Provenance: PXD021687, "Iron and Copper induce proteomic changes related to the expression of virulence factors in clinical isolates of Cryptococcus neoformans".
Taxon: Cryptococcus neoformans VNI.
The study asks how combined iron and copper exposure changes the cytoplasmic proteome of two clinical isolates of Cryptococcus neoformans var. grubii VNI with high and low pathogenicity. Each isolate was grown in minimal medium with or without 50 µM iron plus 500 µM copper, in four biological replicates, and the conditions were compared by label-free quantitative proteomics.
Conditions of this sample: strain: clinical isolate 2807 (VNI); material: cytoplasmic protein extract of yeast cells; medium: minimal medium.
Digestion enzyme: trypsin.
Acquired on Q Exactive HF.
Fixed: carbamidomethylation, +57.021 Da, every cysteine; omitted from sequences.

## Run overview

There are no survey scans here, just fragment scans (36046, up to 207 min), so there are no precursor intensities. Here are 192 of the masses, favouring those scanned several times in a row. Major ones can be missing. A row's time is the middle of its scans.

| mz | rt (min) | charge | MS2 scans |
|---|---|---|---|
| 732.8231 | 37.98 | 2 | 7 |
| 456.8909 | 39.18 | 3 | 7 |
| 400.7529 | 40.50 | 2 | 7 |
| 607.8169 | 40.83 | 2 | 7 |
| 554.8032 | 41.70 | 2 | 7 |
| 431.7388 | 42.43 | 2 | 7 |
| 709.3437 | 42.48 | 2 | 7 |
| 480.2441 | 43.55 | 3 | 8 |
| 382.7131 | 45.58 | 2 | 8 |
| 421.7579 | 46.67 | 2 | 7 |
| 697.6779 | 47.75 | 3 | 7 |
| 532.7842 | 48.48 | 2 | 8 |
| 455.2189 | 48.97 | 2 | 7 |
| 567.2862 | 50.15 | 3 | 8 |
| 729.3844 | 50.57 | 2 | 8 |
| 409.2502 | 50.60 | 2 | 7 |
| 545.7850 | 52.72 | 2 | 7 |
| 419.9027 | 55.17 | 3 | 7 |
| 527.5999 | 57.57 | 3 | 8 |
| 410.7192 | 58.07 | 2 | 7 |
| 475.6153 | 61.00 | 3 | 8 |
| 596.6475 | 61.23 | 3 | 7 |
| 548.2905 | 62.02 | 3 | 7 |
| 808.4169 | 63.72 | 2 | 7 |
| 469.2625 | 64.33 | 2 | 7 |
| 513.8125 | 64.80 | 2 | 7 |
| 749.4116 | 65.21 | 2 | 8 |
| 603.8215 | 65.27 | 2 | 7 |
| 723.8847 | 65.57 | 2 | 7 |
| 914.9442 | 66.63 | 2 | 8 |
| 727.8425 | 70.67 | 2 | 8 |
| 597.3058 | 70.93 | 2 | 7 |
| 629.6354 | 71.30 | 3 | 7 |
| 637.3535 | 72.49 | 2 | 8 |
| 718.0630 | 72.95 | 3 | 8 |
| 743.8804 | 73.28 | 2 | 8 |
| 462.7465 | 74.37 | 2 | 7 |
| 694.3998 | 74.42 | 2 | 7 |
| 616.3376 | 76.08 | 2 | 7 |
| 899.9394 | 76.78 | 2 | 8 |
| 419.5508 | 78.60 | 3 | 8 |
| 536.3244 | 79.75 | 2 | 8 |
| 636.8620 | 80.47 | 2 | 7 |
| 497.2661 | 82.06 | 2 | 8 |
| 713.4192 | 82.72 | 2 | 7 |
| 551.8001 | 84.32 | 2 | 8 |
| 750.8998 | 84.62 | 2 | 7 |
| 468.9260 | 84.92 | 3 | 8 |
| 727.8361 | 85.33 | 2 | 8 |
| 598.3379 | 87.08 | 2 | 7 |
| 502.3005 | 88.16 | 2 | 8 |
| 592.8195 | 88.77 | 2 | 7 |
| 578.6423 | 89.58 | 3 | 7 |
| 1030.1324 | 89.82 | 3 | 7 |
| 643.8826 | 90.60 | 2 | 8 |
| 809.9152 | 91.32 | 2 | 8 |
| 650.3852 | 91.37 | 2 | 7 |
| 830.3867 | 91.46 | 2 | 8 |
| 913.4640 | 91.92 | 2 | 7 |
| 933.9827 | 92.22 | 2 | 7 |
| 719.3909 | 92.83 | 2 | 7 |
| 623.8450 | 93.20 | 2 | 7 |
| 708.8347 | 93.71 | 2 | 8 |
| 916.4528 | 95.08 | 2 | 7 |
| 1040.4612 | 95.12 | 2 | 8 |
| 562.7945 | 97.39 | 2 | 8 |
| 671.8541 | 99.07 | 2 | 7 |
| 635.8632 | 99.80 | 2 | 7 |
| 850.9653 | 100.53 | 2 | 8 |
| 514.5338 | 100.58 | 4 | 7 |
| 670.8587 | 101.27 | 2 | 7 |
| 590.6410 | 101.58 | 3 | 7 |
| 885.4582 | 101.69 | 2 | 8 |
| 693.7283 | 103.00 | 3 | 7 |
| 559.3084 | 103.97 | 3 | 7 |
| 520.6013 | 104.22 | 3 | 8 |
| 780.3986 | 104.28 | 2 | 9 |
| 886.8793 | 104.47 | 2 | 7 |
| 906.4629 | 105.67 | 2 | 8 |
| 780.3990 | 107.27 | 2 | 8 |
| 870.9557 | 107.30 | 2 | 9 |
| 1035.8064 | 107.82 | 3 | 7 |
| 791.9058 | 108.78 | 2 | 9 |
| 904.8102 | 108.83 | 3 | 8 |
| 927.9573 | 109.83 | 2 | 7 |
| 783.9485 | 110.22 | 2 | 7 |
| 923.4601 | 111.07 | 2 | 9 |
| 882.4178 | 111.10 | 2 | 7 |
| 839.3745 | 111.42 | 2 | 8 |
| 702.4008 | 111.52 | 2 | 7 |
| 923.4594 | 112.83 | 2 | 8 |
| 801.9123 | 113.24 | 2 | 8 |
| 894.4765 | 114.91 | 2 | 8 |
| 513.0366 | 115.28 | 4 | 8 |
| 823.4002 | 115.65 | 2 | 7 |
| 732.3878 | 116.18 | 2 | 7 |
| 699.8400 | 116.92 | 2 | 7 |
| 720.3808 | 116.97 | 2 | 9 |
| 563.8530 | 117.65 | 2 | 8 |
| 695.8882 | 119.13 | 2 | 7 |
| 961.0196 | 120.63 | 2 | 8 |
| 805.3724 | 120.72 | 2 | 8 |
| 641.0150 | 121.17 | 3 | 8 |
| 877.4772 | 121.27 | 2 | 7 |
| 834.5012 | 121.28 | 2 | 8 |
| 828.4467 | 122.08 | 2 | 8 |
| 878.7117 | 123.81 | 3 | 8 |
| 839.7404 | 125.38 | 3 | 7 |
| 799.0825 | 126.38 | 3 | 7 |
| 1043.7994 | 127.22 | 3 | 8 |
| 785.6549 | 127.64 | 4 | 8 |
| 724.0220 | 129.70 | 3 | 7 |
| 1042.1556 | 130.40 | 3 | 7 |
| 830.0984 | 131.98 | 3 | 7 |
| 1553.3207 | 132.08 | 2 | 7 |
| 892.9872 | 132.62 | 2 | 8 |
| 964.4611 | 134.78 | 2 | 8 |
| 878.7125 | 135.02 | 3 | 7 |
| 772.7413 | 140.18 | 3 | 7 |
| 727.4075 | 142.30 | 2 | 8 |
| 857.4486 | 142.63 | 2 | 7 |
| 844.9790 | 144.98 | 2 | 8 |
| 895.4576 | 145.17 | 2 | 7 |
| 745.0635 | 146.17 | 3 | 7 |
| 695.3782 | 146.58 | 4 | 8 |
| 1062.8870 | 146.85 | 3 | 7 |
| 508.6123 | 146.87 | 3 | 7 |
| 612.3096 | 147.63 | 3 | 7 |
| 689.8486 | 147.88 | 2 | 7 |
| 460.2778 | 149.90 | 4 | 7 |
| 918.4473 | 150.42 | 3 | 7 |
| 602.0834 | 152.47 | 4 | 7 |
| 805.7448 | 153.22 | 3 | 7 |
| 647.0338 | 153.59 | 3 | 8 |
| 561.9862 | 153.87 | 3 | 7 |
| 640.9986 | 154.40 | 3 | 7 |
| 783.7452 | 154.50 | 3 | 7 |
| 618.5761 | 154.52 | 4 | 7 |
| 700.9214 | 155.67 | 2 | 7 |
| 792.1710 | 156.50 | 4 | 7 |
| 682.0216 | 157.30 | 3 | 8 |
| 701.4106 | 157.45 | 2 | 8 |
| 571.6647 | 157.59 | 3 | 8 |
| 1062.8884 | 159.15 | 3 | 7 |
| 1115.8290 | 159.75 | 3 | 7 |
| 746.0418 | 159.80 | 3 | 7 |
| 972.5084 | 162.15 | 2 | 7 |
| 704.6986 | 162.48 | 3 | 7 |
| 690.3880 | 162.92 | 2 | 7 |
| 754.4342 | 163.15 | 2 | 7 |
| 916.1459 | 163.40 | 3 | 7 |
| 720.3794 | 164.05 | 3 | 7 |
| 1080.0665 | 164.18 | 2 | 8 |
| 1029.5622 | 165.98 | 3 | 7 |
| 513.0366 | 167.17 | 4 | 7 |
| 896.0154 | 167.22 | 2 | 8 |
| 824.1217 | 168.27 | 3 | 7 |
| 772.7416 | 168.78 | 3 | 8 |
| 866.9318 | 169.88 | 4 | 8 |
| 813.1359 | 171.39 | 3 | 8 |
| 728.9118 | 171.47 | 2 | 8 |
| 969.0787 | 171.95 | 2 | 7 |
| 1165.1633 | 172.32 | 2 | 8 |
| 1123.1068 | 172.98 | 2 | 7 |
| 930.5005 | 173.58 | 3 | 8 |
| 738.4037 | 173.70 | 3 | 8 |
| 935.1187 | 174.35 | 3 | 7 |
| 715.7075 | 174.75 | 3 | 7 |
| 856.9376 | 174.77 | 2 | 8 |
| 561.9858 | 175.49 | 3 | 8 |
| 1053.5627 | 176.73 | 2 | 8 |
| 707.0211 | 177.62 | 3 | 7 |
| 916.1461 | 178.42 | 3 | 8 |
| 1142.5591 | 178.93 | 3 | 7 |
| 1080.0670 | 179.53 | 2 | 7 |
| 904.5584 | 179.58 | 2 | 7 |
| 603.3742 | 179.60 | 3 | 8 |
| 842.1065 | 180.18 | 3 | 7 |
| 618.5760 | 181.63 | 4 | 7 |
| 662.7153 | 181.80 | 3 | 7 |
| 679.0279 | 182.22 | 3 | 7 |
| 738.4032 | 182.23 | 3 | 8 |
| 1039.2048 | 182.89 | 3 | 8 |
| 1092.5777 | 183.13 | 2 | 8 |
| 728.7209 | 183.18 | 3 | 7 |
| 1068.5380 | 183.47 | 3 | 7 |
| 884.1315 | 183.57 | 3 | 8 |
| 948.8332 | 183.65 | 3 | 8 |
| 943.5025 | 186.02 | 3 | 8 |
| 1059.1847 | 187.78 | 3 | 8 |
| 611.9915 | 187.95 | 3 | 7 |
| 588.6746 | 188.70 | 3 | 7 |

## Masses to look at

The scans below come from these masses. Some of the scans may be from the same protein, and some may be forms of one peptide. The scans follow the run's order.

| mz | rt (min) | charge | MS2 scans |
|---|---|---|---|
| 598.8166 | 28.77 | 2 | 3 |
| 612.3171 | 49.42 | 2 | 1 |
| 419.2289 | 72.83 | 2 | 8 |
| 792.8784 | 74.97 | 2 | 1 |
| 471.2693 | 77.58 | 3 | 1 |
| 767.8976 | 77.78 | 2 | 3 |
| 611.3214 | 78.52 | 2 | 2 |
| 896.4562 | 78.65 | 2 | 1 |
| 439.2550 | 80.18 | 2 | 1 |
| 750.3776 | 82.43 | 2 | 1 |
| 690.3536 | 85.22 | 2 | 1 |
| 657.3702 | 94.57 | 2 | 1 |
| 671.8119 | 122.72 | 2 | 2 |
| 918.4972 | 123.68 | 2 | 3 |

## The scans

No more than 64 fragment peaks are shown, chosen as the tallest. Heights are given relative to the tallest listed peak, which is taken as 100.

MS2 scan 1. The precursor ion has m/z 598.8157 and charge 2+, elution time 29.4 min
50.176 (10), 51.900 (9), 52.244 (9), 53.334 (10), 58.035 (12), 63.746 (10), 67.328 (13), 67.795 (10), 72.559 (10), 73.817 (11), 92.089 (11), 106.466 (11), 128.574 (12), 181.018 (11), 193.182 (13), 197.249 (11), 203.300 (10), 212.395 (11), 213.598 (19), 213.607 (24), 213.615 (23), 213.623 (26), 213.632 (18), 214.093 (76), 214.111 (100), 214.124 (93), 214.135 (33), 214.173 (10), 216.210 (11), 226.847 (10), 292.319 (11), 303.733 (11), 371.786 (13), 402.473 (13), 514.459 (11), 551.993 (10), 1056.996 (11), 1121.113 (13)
Fragment matches: none
Call: unidentified

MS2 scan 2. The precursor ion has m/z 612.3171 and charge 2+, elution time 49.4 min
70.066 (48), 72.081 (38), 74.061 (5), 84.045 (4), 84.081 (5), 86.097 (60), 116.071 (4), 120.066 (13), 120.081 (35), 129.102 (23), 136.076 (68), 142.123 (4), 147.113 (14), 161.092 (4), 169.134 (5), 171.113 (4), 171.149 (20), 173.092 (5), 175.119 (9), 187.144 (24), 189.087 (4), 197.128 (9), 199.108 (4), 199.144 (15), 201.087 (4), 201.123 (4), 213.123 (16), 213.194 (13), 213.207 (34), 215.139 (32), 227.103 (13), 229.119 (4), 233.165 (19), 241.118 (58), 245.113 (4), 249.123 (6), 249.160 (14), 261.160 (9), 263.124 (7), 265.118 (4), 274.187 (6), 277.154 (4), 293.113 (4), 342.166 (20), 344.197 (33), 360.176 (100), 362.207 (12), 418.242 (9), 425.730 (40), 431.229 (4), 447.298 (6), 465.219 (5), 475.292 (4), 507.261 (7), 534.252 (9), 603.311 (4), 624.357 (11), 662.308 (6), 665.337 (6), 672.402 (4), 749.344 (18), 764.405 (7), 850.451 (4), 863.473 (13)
Fragment matches: y1 = 147.113, y5 = 534.252, y6 = 662.308, y7 = 749.344, b2 = 215.139, b3 = 362.207, b4 = 475.292, y1-H2O = 129.102, b2-H2O = 197.128, b3-H2O = 344.197, a2 = 187.144, a4 = 447.298, p-H2O²⁺ = 603.311, immonium T = 74.061, immonium E-H2O = 84.045, immonium K-NH3 = 84.081, immonium L/I = 86.097, immonium F = 120.081
Call: LTFISQGSNEK, 0.85
Source protein: Nicotinate phosphoribosyltransferase (CNAG_05120, J9VRT0)

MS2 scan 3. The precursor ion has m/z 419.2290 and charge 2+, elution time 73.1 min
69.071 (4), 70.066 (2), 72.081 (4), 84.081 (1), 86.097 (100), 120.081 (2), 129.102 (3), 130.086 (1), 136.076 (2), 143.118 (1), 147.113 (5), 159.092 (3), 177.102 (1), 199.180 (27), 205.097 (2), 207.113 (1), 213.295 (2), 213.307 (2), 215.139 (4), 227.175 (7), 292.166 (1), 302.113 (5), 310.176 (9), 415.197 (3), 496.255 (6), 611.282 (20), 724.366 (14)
Fragment matches: none
Call: unassigned

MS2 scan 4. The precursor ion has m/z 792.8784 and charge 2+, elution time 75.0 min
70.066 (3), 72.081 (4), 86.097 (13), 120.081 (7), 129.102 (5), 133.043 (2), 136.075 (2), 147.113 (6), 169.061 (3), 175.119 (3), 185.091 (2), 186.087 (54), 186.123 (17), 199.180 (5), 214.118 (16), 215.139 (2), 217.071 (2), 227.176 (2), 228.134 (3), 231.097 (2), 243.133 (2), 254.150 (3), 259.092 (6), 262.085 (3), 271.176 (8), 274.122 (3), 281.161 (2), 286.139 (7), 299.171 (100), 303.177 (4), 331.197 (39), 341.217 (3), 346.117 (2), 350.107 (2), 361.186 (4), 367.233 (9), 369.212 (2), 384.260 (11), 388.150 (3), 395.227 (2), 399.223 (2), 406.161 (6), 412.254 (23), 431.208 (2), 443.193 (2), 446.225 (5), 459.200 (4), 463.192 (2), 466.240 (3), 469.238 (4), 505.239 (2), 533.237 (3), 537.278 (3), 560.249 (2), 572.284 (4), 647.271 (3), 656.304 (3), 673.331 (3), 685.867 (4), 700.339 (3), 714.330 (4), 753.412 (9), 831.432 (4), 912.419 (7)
Fragment matches: y1 = 175.119, y3 = 303.177, y4 = 466.240, y5 = 537.278, y6 = 700.339, y8 = 912.419, b2 = 186.087, b3 = 299.171, b4 = 412.254, b5 = 572.284, b6 = 673.331, b2-NH3 = 169.061, b3-H2O = 281.161, b4-NH3 = 395.227, b6-NH3 = 656.304, a3 = 271.176, a4 = 384.260, int(LI-CO) = 199.180, int(LI) = 227.176, int(NL) = 228.134, int(CT) = 262.085, int(IC) = 274.122, int(NLI) = 341.217, immonium P = 70.066, immonium L/I = 86.097, immonium C(cam) = 133.043, immonium Y = 136.075
Call: ANLICTPDYAYGAR, 0.99
Source protein: FK506-binding protein 1 (FRR1, O94746)
Likely interfering peptide: NVFGDGKLPPIDPSK/2 at m/z 792.42, with y1 = 147.113, b2 = 214.118, y3 = 331.197, b3 = 361.186, y4 = 446.225, b5 = 533.237, y7 = 753.412, b8 = 831.432

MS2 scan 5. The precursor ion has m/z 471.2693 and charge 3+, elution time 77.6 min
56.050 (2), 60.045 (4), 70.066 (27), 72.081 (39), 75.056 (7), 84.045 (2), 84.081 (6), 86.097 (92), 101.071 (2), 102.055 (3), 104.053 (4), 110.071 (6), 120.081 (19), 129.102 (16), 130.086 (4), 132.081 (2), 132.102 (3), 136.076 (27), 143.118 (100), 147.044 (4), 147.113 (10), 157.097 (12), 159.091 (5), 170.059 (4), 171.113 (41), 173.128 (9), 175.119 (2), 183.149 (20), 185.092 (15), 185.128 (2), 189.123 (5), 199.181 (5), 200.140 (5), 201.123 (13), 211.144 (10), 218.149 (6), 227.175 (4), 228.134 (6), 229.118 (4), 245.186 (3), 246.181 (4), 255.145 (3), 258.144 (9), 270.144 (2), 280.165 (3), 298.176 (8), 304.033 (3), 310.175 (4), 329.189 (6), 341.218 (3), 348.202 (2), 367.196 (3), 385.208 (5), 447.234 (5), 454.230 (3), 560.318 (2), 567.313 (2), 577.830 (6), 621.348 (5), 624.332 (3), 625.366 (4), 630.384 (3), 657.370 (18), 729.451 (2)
Fragment matches: y1 = 147.113, y2 = 310.175, y3 = 447.234, y4 = 560.318, y5 = 657.370, y5²⁺ = 329.189, y10²⁺ = 577.830, y11²⁺ = 621.348, b2 = 171.113, b3 = 258.144, y1-H2O = 129.102, y1-NH3 = 130.086, b7-H2O = 624.332, a2 = 143.118, int(SP-CO) = 157.097, int(IS-CO) = 173.128, int(PI-CO) = 183.149, int(SP) = 185.092, int(IS) = 201.123, int(PI) = 211.144, int(ISP-H2O) = 280.165, int(ISP) = 298.176, int(PLH) = 348.202, int(SPIS) = 385.208, immonium S = 60.045, immonium P = 70.066, immonium K-NH3 = 84.081, immonium L/I = 86.097, immonium H = 110.071, immonium Y = 136.076
Call: GISPISSLPLHYK, 0.99
Source protein: peptidylprolyl isomerase (CNAG_06927, J9VNK1)

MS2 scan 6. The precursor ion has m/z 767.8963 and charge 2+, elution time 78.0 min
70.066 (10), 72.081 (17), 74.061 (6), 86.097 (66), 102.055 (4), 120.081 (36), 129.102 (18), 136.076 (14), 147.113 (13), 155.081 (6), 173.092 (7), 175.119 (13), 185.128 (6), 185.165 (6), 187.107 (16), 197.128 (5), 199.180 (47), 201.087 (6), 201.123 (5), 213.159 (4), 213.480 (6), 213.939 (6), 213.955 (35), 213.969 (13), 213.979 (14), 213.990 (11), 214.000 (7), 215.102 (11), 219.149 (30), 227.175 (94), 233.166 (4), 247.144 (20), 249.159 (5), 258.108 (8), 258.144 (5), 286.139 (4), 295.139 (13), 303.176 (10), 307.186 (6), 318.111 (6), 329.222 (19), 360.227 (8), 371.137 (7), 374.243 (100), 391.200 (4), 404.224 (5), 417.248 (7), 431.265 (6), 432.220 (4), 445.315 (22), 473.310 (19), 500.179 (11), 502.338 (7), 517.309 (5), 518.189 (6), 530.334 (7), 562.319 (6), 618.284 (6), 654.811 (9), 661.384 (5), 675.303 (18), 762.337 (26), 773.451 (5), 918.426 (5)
Fragment matches: none
Call: no confident match

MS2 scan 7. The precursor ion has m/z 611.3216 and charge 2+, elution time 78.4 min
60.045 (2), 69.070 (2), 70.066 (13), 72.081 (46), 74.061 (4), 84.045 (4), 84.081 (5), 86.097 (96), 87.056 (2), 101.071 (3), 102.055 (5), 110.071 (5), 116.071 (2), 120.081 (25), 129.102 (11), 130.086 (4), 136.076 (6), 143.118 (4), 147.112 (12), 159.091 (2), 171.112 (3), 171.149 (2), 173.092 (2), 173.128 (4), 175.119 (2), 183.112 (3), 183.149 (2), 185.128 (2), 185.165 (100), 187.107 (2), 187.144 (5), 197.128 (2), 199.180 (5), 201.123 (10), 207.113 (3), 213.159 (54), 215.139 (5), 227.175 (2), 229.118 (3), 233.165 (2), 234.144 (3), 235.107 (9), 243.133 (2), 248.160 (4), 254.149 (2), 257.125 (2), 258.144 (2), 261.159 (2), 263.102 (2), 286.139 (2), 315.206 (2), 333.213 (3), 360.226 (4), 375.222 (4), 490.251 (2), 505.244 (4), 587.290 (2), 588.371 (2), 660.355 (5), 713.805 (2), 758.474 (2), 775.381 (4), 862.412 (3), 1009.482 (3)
Fragment matches: y1 = 147.112, y3 = 375.222, y4 = 490.251, y6 = 660.355, y7 = 775.381, y8 = 862.412, y9 = 1009.482, y9²⁺ = 505.244, b2 = 213.159, b3 = 360.226, y1-H2O = 129.102, y1-NH3 = 130.086, y2-H2O = 258.144, a2 = 185.165, int(GL-CO) = 143.118, int(GL) = 171.112, int(LD-CO) = 201.123, int(FS-CO) = 207.113, int(LD) = 229.118, int(IF-CO) = 233.165, int(FS) = 235.107, int(IF) = 261.159, int(DGL) = 286.139, immonium S = 60.045, immonium V = 72.081, immonium E-H2O = 84.045, immonium K-NH3 = 84.081, immonium L/I = 86.097, immonium E = 102.055, immonium F = 120.081
Call: VIFSDGLDVEK, 0.99
Source protein: Nicotinate phosphoribosyltransferase (CNAG_05120, J9VRT0)

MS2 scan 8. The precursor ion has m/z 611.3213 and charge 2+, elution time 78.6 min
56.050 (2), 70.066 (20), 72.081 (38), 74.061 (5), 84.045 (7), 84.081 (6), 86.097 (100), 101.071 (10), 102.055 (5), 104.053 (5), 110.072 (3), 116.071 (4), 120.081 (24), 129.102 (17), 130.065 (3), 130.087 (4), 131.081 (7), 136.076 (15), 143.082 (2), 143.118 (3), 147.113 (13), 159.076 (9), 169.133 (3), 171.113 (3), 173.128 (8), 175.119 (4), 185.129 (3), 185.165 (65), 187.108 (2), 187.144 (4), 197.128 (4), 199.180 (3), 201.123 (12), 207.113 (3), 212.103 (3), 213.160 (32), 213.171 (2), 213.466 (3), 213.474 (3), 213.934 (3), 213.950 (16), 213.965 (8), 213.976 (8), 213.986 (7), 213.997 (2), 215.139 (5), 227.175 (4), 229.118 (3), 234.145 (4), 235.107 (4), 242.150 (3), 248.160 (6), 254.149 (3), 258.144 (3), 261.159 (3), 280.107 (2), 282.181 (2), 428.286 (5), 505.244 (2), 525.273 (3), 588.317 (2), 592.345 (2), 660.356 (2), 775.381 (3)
Same precursor as scan 7 and at about the same time. The peaks in common include that scan's b2, y1, y6, y7 and y9²⁺.
Fragment matches: y1 = 147.113, y6 = 660.356, y7 = 775.381, y9²⁺ = 505.244, b2 = 213.160, y1-H2O = 129.102, y1-NH3 = 130.087, y2-H2O = 258.144, a2 = 185.165, int(GL-CO) = 143.118, int(GL) = 171.113, int(LD-CO) = 201.123, int(FS-CO) = 207.113, int(LD) = 229.118, int(FS) = 235.107, int(IF) = 261.159, immonium V = 72.081, immonium E-H2O = 84.045, immonium K-NH3 = 84.081, immonium L/I = 86.097, immonium E = 102.055, immonium F = 120.081
Call: VIFSDGLDVEK, 0.90
Source protein: Nicotinate phosphoribosyltransferase (CNAG_05120, J9VRT0)

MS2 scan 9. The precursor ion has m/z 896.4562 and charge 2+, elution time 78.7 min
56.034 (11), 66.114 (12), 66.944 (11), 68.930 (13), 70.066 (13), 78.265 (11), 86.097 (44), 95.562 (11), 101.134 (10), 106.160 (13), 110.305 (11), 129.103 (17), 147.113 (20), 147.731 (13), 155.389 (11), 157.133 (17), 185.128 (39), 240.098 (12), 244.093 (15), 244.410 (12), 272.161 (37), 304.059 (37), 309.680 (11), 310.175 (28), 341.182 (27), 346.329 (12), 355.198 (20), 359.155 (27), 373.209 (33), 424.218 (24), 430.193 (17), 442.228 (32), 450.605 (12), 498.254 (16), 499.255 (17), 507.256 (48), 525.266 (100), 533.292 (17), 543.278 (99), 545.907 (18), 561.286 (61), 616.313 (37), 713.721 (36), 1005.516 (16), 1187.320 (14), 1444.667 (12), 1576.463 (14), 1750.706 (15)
Fragment matches: y1 = 147.113, y2 = 310.175, y11²⁺ = 616.313, b2 = 185.128, b3 = 272.161, b6 = 561.286, y1-H2O = 129.103, b4-H2O = 341.182, b5-H2O = 442.228, b6-H2O = 543.278, a2 = 157.133, a6 = 533.292, immonium P = 70.066, immonium L/I = 86.097
Call: LASSTTPPDEIEGALYK, 0.90
Source protein: Histone acetyltransferase type B catalytic subunit (CNAG_00561, J9VED8)

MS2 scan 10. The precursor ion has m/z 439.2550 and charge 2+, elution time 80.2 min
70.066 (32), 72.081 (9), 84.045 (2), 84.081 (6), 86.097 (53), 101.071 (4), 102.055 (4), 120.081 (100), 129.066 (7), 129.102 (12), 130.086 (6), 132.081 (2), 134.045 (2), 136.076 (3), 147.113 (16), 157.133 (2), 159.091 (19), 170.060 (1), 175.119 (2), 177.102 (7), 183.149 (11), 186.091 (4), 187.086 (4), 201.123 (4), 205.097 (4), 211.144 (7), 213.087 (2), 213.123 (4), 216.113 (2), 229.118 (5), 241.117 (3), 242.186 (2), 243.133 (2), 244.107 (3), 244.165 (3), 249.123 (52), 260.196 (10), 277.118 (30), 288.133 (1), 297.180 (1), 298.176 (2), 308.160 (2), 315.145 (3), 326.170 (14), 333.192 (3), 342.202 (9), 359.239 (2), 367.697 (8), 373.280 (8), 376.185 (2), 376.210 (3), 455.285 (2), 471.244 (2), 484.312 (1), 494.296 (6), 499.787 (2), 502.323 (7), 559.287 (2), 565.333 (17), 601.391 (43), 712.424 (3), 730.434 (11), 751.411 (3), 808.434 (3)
Fragment matches: y1 = 147.113, y2 = 260.196, y3 = 373.280, y4 = 502.323, y5 = 601.391, y6 = 730.434, b2 = 277.118, b3 = 376.185, y1-H2O = 129.102, y1-NH3 = 130.086, y2-H2O = 242.186, y4-H2O = 484.312, y6-H2O = 712.424, a2 = 249.123, int(EV-CO) = 201.123, int(EV) = 229.118, int(EL) = 243.133, int(VEL) = 342.202, int(VELL) = 455.285, int(EVEL) = 471.244, immonium V = 72.081, immonium E-H2O = 84.045, immonium K-NH3 = 84.081, immonium L/I = 86.097, immonium E = 102.055, immonium F = 120.081
Call: FEVELLK, 0.99
Source protein: FK506-binding protein 1 (FRR1, O94746)
Likely interfering peptide: AGWASFIK/2 at m/z 440.24, with b2 = 129.066, b3 = 315.145, y4 = 494.296, y5 = 565.333, y6 = 751.411, y7 = 808.434

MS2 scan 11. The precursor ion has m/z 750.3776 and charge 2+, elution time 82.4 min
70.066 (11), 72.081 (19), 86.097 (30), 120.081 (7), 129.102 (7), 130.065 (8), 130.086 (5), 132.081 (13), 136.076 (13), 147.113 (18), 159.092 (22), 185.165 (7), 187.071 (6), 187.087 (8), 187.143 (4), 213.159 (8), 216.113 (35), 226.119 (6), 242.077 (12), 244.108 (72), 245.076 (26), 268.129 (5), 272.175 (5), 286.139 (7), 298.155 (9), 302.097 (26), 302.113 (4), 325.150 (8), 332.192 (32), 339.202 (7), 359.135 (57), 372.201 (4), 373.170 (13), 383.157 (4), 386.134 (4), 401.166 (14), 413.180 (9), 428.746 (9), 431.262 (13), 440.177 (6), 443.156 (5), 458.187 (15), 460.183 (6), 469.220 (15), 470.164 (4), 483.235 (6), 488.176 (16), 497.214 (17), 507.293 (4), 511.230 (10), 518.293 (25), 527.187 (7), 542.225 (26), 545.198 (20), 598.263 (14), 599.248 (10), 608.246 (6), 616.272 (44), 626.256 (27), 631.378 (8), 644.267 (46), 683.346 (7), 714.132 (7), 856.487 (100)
Fragment matches: y1 = 147.113, y3 = 332.192, y4 = 431.262, y5 = 518.293, y6 = 631.378, y8 = 856.487, y8²⁺ = 428.746, b2 = 244.108, b3 = 359.135, b4 = 488.176, b5 = 545.198, b6 = 644.267, y1-H2O = 129.102, y1-NH3 = 130.086, b4-H2O = 470.164, b5-H2O = 527.187, b6-H2O = 626.256, a2 = 216.113, a4 = 460.183, a6 = 616.272, int(EG) = 187.071, int(PQ) = 226.119, int(DE) = 245.076, int(EGV-H2O) = 268.129, int(EGV) = 286.139, int(DEG) = 302.097, int(WD) = 302.113, int(PQL) = 339.202, int(DEGV) = 401.166, immonium P = 70.066, immonium V = 72.081, immonium L/I = 86.097, immonium W = 159.092
Call: GWDEGVPQLSVGQK, 0.99
Source protein: FK506-binding protein 1 (FRR1, O94746)

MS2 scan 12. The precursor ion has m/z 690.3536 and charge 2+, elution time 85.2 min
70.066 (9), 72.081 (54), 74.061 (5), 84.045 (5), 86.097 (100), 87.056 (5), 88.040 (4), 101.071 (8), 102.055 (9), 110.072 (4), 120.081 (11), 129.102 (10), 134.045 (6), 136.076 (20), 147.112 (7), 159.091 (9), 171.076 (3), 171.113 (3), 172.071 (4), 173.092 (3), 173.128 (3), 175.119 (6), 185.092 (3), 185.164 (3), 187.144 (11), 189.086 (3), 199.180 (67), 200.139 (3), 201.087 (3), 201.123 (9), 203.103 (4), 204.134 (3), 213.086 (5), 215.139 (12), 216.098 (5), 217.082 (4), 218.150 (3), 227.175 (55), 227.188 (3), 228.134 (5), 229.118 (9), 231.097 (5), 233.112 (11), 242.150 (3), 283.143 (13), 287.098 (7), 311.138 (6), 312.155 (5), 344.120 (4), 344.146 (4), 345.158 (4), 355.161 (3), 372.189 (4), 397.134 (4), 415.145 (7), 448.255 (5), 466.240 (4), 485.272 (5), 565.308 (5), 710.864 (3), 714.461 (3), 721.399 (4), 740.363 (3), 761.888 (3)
Fragment matches: none
Call: no peptide assigned

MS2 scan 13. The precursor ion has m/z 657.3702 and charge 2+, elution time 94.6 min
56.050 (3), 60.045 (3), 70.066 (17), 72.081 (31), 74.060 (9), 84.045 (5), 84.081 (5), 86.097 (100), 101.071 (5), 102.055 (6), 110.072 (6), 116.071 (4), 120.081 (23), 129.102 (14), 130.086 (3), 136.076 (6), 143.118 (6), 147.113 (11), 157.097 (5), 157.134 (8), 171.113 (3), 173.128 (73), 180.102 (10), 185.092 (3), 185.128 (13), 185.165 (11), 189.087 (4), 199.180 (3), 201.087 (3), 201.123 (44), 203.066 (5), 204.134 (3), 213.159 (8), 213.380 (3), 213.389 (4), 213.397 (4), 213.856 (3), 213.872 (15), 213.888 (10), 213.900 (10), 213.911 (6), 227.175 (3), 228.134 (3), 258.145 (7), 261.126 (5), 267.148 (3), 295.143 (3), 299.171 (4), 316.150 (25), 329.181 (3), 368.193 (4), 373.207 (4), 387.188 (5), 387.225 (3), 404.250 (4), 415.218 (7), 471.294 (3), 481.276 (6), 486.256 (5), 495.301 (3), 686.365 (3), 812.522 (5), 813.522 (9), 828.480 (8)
Fragment matches: y1 = 147.113, y2 = 204.134, y4 = 404.250, y8 = 828.480, b2 = 203.066, b3 = 316.150, b4 = 415.218, b5 = 486.256, y1-H2O = 129.102, y1-NH3 = 130.086, y4-NH3 = 387.225, a1 = 60.045, int(SLG) = 258.145, immonium P = 70.066, immonium V = 72.081, immonium K-NH3 = 84.081, immonium L/I = 86.097
Call: SDLVAPDLVSLGK, 0.99
Source protein: Haloacid dehalogenase, type II (CNAG_04470, J9VZK7)

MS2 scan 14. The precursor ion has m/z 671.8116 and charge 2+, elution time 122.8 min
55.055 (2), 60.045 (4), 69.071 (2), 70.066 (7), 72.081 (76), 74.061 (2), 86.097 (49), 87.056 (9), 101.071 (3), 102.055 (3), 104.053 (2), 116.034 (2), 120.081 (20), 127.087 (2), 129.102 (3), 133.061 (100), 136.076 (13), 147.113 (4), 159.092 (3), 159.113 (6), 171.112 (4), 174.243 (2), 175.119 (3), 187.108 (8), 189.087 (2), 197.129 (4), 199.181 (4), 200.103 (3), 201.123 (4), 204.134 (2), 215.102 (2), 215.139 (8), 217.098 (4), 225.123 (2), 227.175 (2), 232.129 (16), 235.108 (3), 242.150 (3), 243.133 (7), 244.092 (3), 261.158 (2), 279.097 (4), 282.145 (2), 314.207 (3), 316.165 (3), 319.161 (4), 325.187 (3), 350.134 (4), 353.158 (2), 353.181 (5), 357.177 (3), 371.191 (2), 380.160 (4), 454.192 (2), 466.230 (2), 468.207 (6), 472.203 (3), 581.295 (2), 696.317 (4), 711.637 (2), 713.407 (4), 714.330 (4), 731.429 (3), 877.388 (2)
Fragment matches: none
Call: unidentified

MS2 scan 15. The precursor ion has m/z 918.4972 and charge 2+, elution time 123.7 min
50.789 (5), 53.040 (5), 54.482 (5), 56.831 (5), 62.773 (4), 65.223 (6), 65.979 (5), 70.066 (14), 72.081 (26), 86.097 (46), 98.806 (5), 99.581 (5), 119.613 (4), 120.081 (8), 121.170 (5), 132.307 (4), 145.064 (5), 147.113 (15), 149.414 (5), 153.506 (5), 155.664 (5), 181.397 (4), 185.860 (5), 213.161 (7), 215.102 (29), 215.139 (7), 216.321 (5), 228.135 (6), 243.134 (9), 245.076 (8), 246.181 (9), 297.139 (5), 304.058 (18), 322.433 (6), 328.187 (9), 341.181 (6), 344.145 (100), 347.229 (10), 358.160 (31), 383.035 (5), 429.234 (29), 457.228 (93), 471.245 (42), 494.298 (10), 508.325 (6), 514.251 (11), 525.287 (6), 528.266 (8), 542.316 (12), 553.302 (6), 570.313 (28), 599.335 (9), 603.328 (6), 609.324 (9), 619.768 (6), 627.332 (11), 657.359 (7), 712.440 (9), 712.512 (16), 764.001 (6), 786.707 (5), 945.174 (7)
Fragment matches: y1 = 147.113, y2 = 246.181, y3 = 347.229, y4 = 494.298, y5 = 657.359, b2 = 215.102, b3 = 344.145, b4 = 457.228, b5 = 570.313, b6 = 627.332, b6-H2O = 609.324, a4 = 429.234, a5 = 542.316, a6 = 599.335, int(EI-CO) = 215.139, int(IN) = 228.135, int(EI) = 243.134, int(DE) = 245.076, int(DEI) = 358.160, int(DEIL) = 471.245, immonium P = 70.066, immonium V = 72.081, immonium L/I = 86.097, immonium F = 120.081
Call: VDEILGPINEVYFTVK, 0.99
Source protein: H/ACA ribonucleoprotein complex subunit (CNAG_04259, J9VWL8)

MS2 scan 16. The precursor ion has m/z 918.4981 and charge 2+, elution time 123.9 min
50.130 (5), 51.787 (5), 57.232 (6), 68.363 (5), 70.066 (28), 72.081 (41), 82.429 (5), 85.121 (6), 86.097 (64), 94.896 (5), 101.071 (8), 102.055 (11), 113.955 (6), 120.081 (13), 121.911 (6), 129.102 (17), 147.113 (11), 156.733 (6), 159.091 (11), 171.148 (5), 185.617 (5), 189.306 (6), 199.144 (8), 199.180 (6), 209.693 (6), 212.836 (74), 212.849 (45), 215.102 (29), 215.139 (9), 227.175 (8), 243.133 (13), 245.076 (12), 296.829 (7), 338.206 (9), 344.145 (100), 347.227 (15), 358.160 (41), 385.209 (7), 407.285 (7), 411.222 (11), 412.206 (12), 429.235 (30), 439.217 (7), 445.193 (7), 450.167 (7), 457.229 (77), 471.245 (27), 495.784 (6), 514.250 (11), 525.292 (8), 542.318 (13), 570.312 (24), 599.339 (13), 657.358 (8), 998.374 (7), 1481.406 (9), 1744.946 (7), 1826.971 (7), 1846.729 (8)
Same precursor as scan 15 and at about the same time. The peaks in common include scan 15's b2, b3, b4, b5, y1, y3 and y5.
Fragment matches: y1 = 147.113, y3 = 347.227, y5 = 657.358, b2 = 215.102, b3 = 344.145, b4 = 457.229, b5 = 570.312, y1-H2O = 129.102, b4-H2O = 439.217, a4 = 429.235, a5 = 542.318, int(IL-CO) = 199.180, int(EI-CO) = 215.139, int(IL) = 227.175, int(EI) = 243.133, int(DE) = 245.076, int(DEI) = 358.160, int(DEIL) = 471.245, immonium P = 70.066, immonium V = 72.081, immonium L/I = 86.097, immonium E = 102.055, immonium F = 120.081
Call: VDEILGPINEVYFTVK, 0.90
Source protein: H/ACA ribonucleoprotein complex subunit (CNAG_04259, J9VWL8)

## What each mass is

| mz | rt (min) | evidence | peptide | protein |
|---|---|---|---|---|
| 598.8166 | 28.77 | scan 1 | not assigned | - |
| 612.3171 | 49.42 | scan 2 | LTFISQGSNEK | Nicotinate phosphoribosyltransferase (J9VRT0) |
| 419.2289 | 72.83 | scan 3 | not assigned | - |
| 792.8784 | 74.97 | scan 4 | ANLICTPDYAYGAR | FRR1 |
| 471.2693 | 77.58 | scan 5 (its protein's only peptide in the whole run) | GISPISSLPLHYK | peptidylprolyl isomerase (J9VNK1) (rests on one peptide) |
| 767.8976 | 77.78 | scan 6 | not assigned | - |
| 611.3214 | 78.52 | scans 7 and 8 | VIFSDGLDVEK | Nicotinate phosphoribosyltransferase (J9VRT0) |
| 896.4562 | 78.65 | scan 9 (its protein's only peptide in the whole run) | LASSTTPPDEIEGALYK | Histone acetyltransferase type B catalytic subunit (J9VED8) (rests on one peptide) |
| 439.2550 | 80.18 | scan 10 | FEVELLK | FRR1 |
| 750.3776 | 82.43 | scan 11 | GWDEGVPQLSVGQK | FRR1 |
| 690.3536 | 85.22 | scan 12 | not assigned | - |
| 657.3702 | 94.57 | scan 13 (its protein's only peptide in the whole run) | SDLVAPDLVSLGK | Haloacid dehalogenase, type II (J9VZK7) (rests on one peptide) |
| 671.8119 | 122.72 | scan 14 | not assigned | - |
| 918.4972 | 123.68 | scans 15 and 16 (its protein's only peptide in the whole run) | VDEILGPINEVYFTVK | H/ACA ribonucleoprotein complex subunit (J9VWL8) (rests on one peptide) |

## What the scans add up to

- Scans 2, 7 and 8: 2 peptides of Nicotinate phosphoribosyltransferase (CNAG_05120, J9VRT0). These scans cover residues 110-120 and 360-370 of its 453 residues.
- Scans 4, 10 and 11: 3 peptides of FK506-binding protein 1 (FRR1, O94746). These scans cover residues 59-86 and 100-106 of its 108 residues.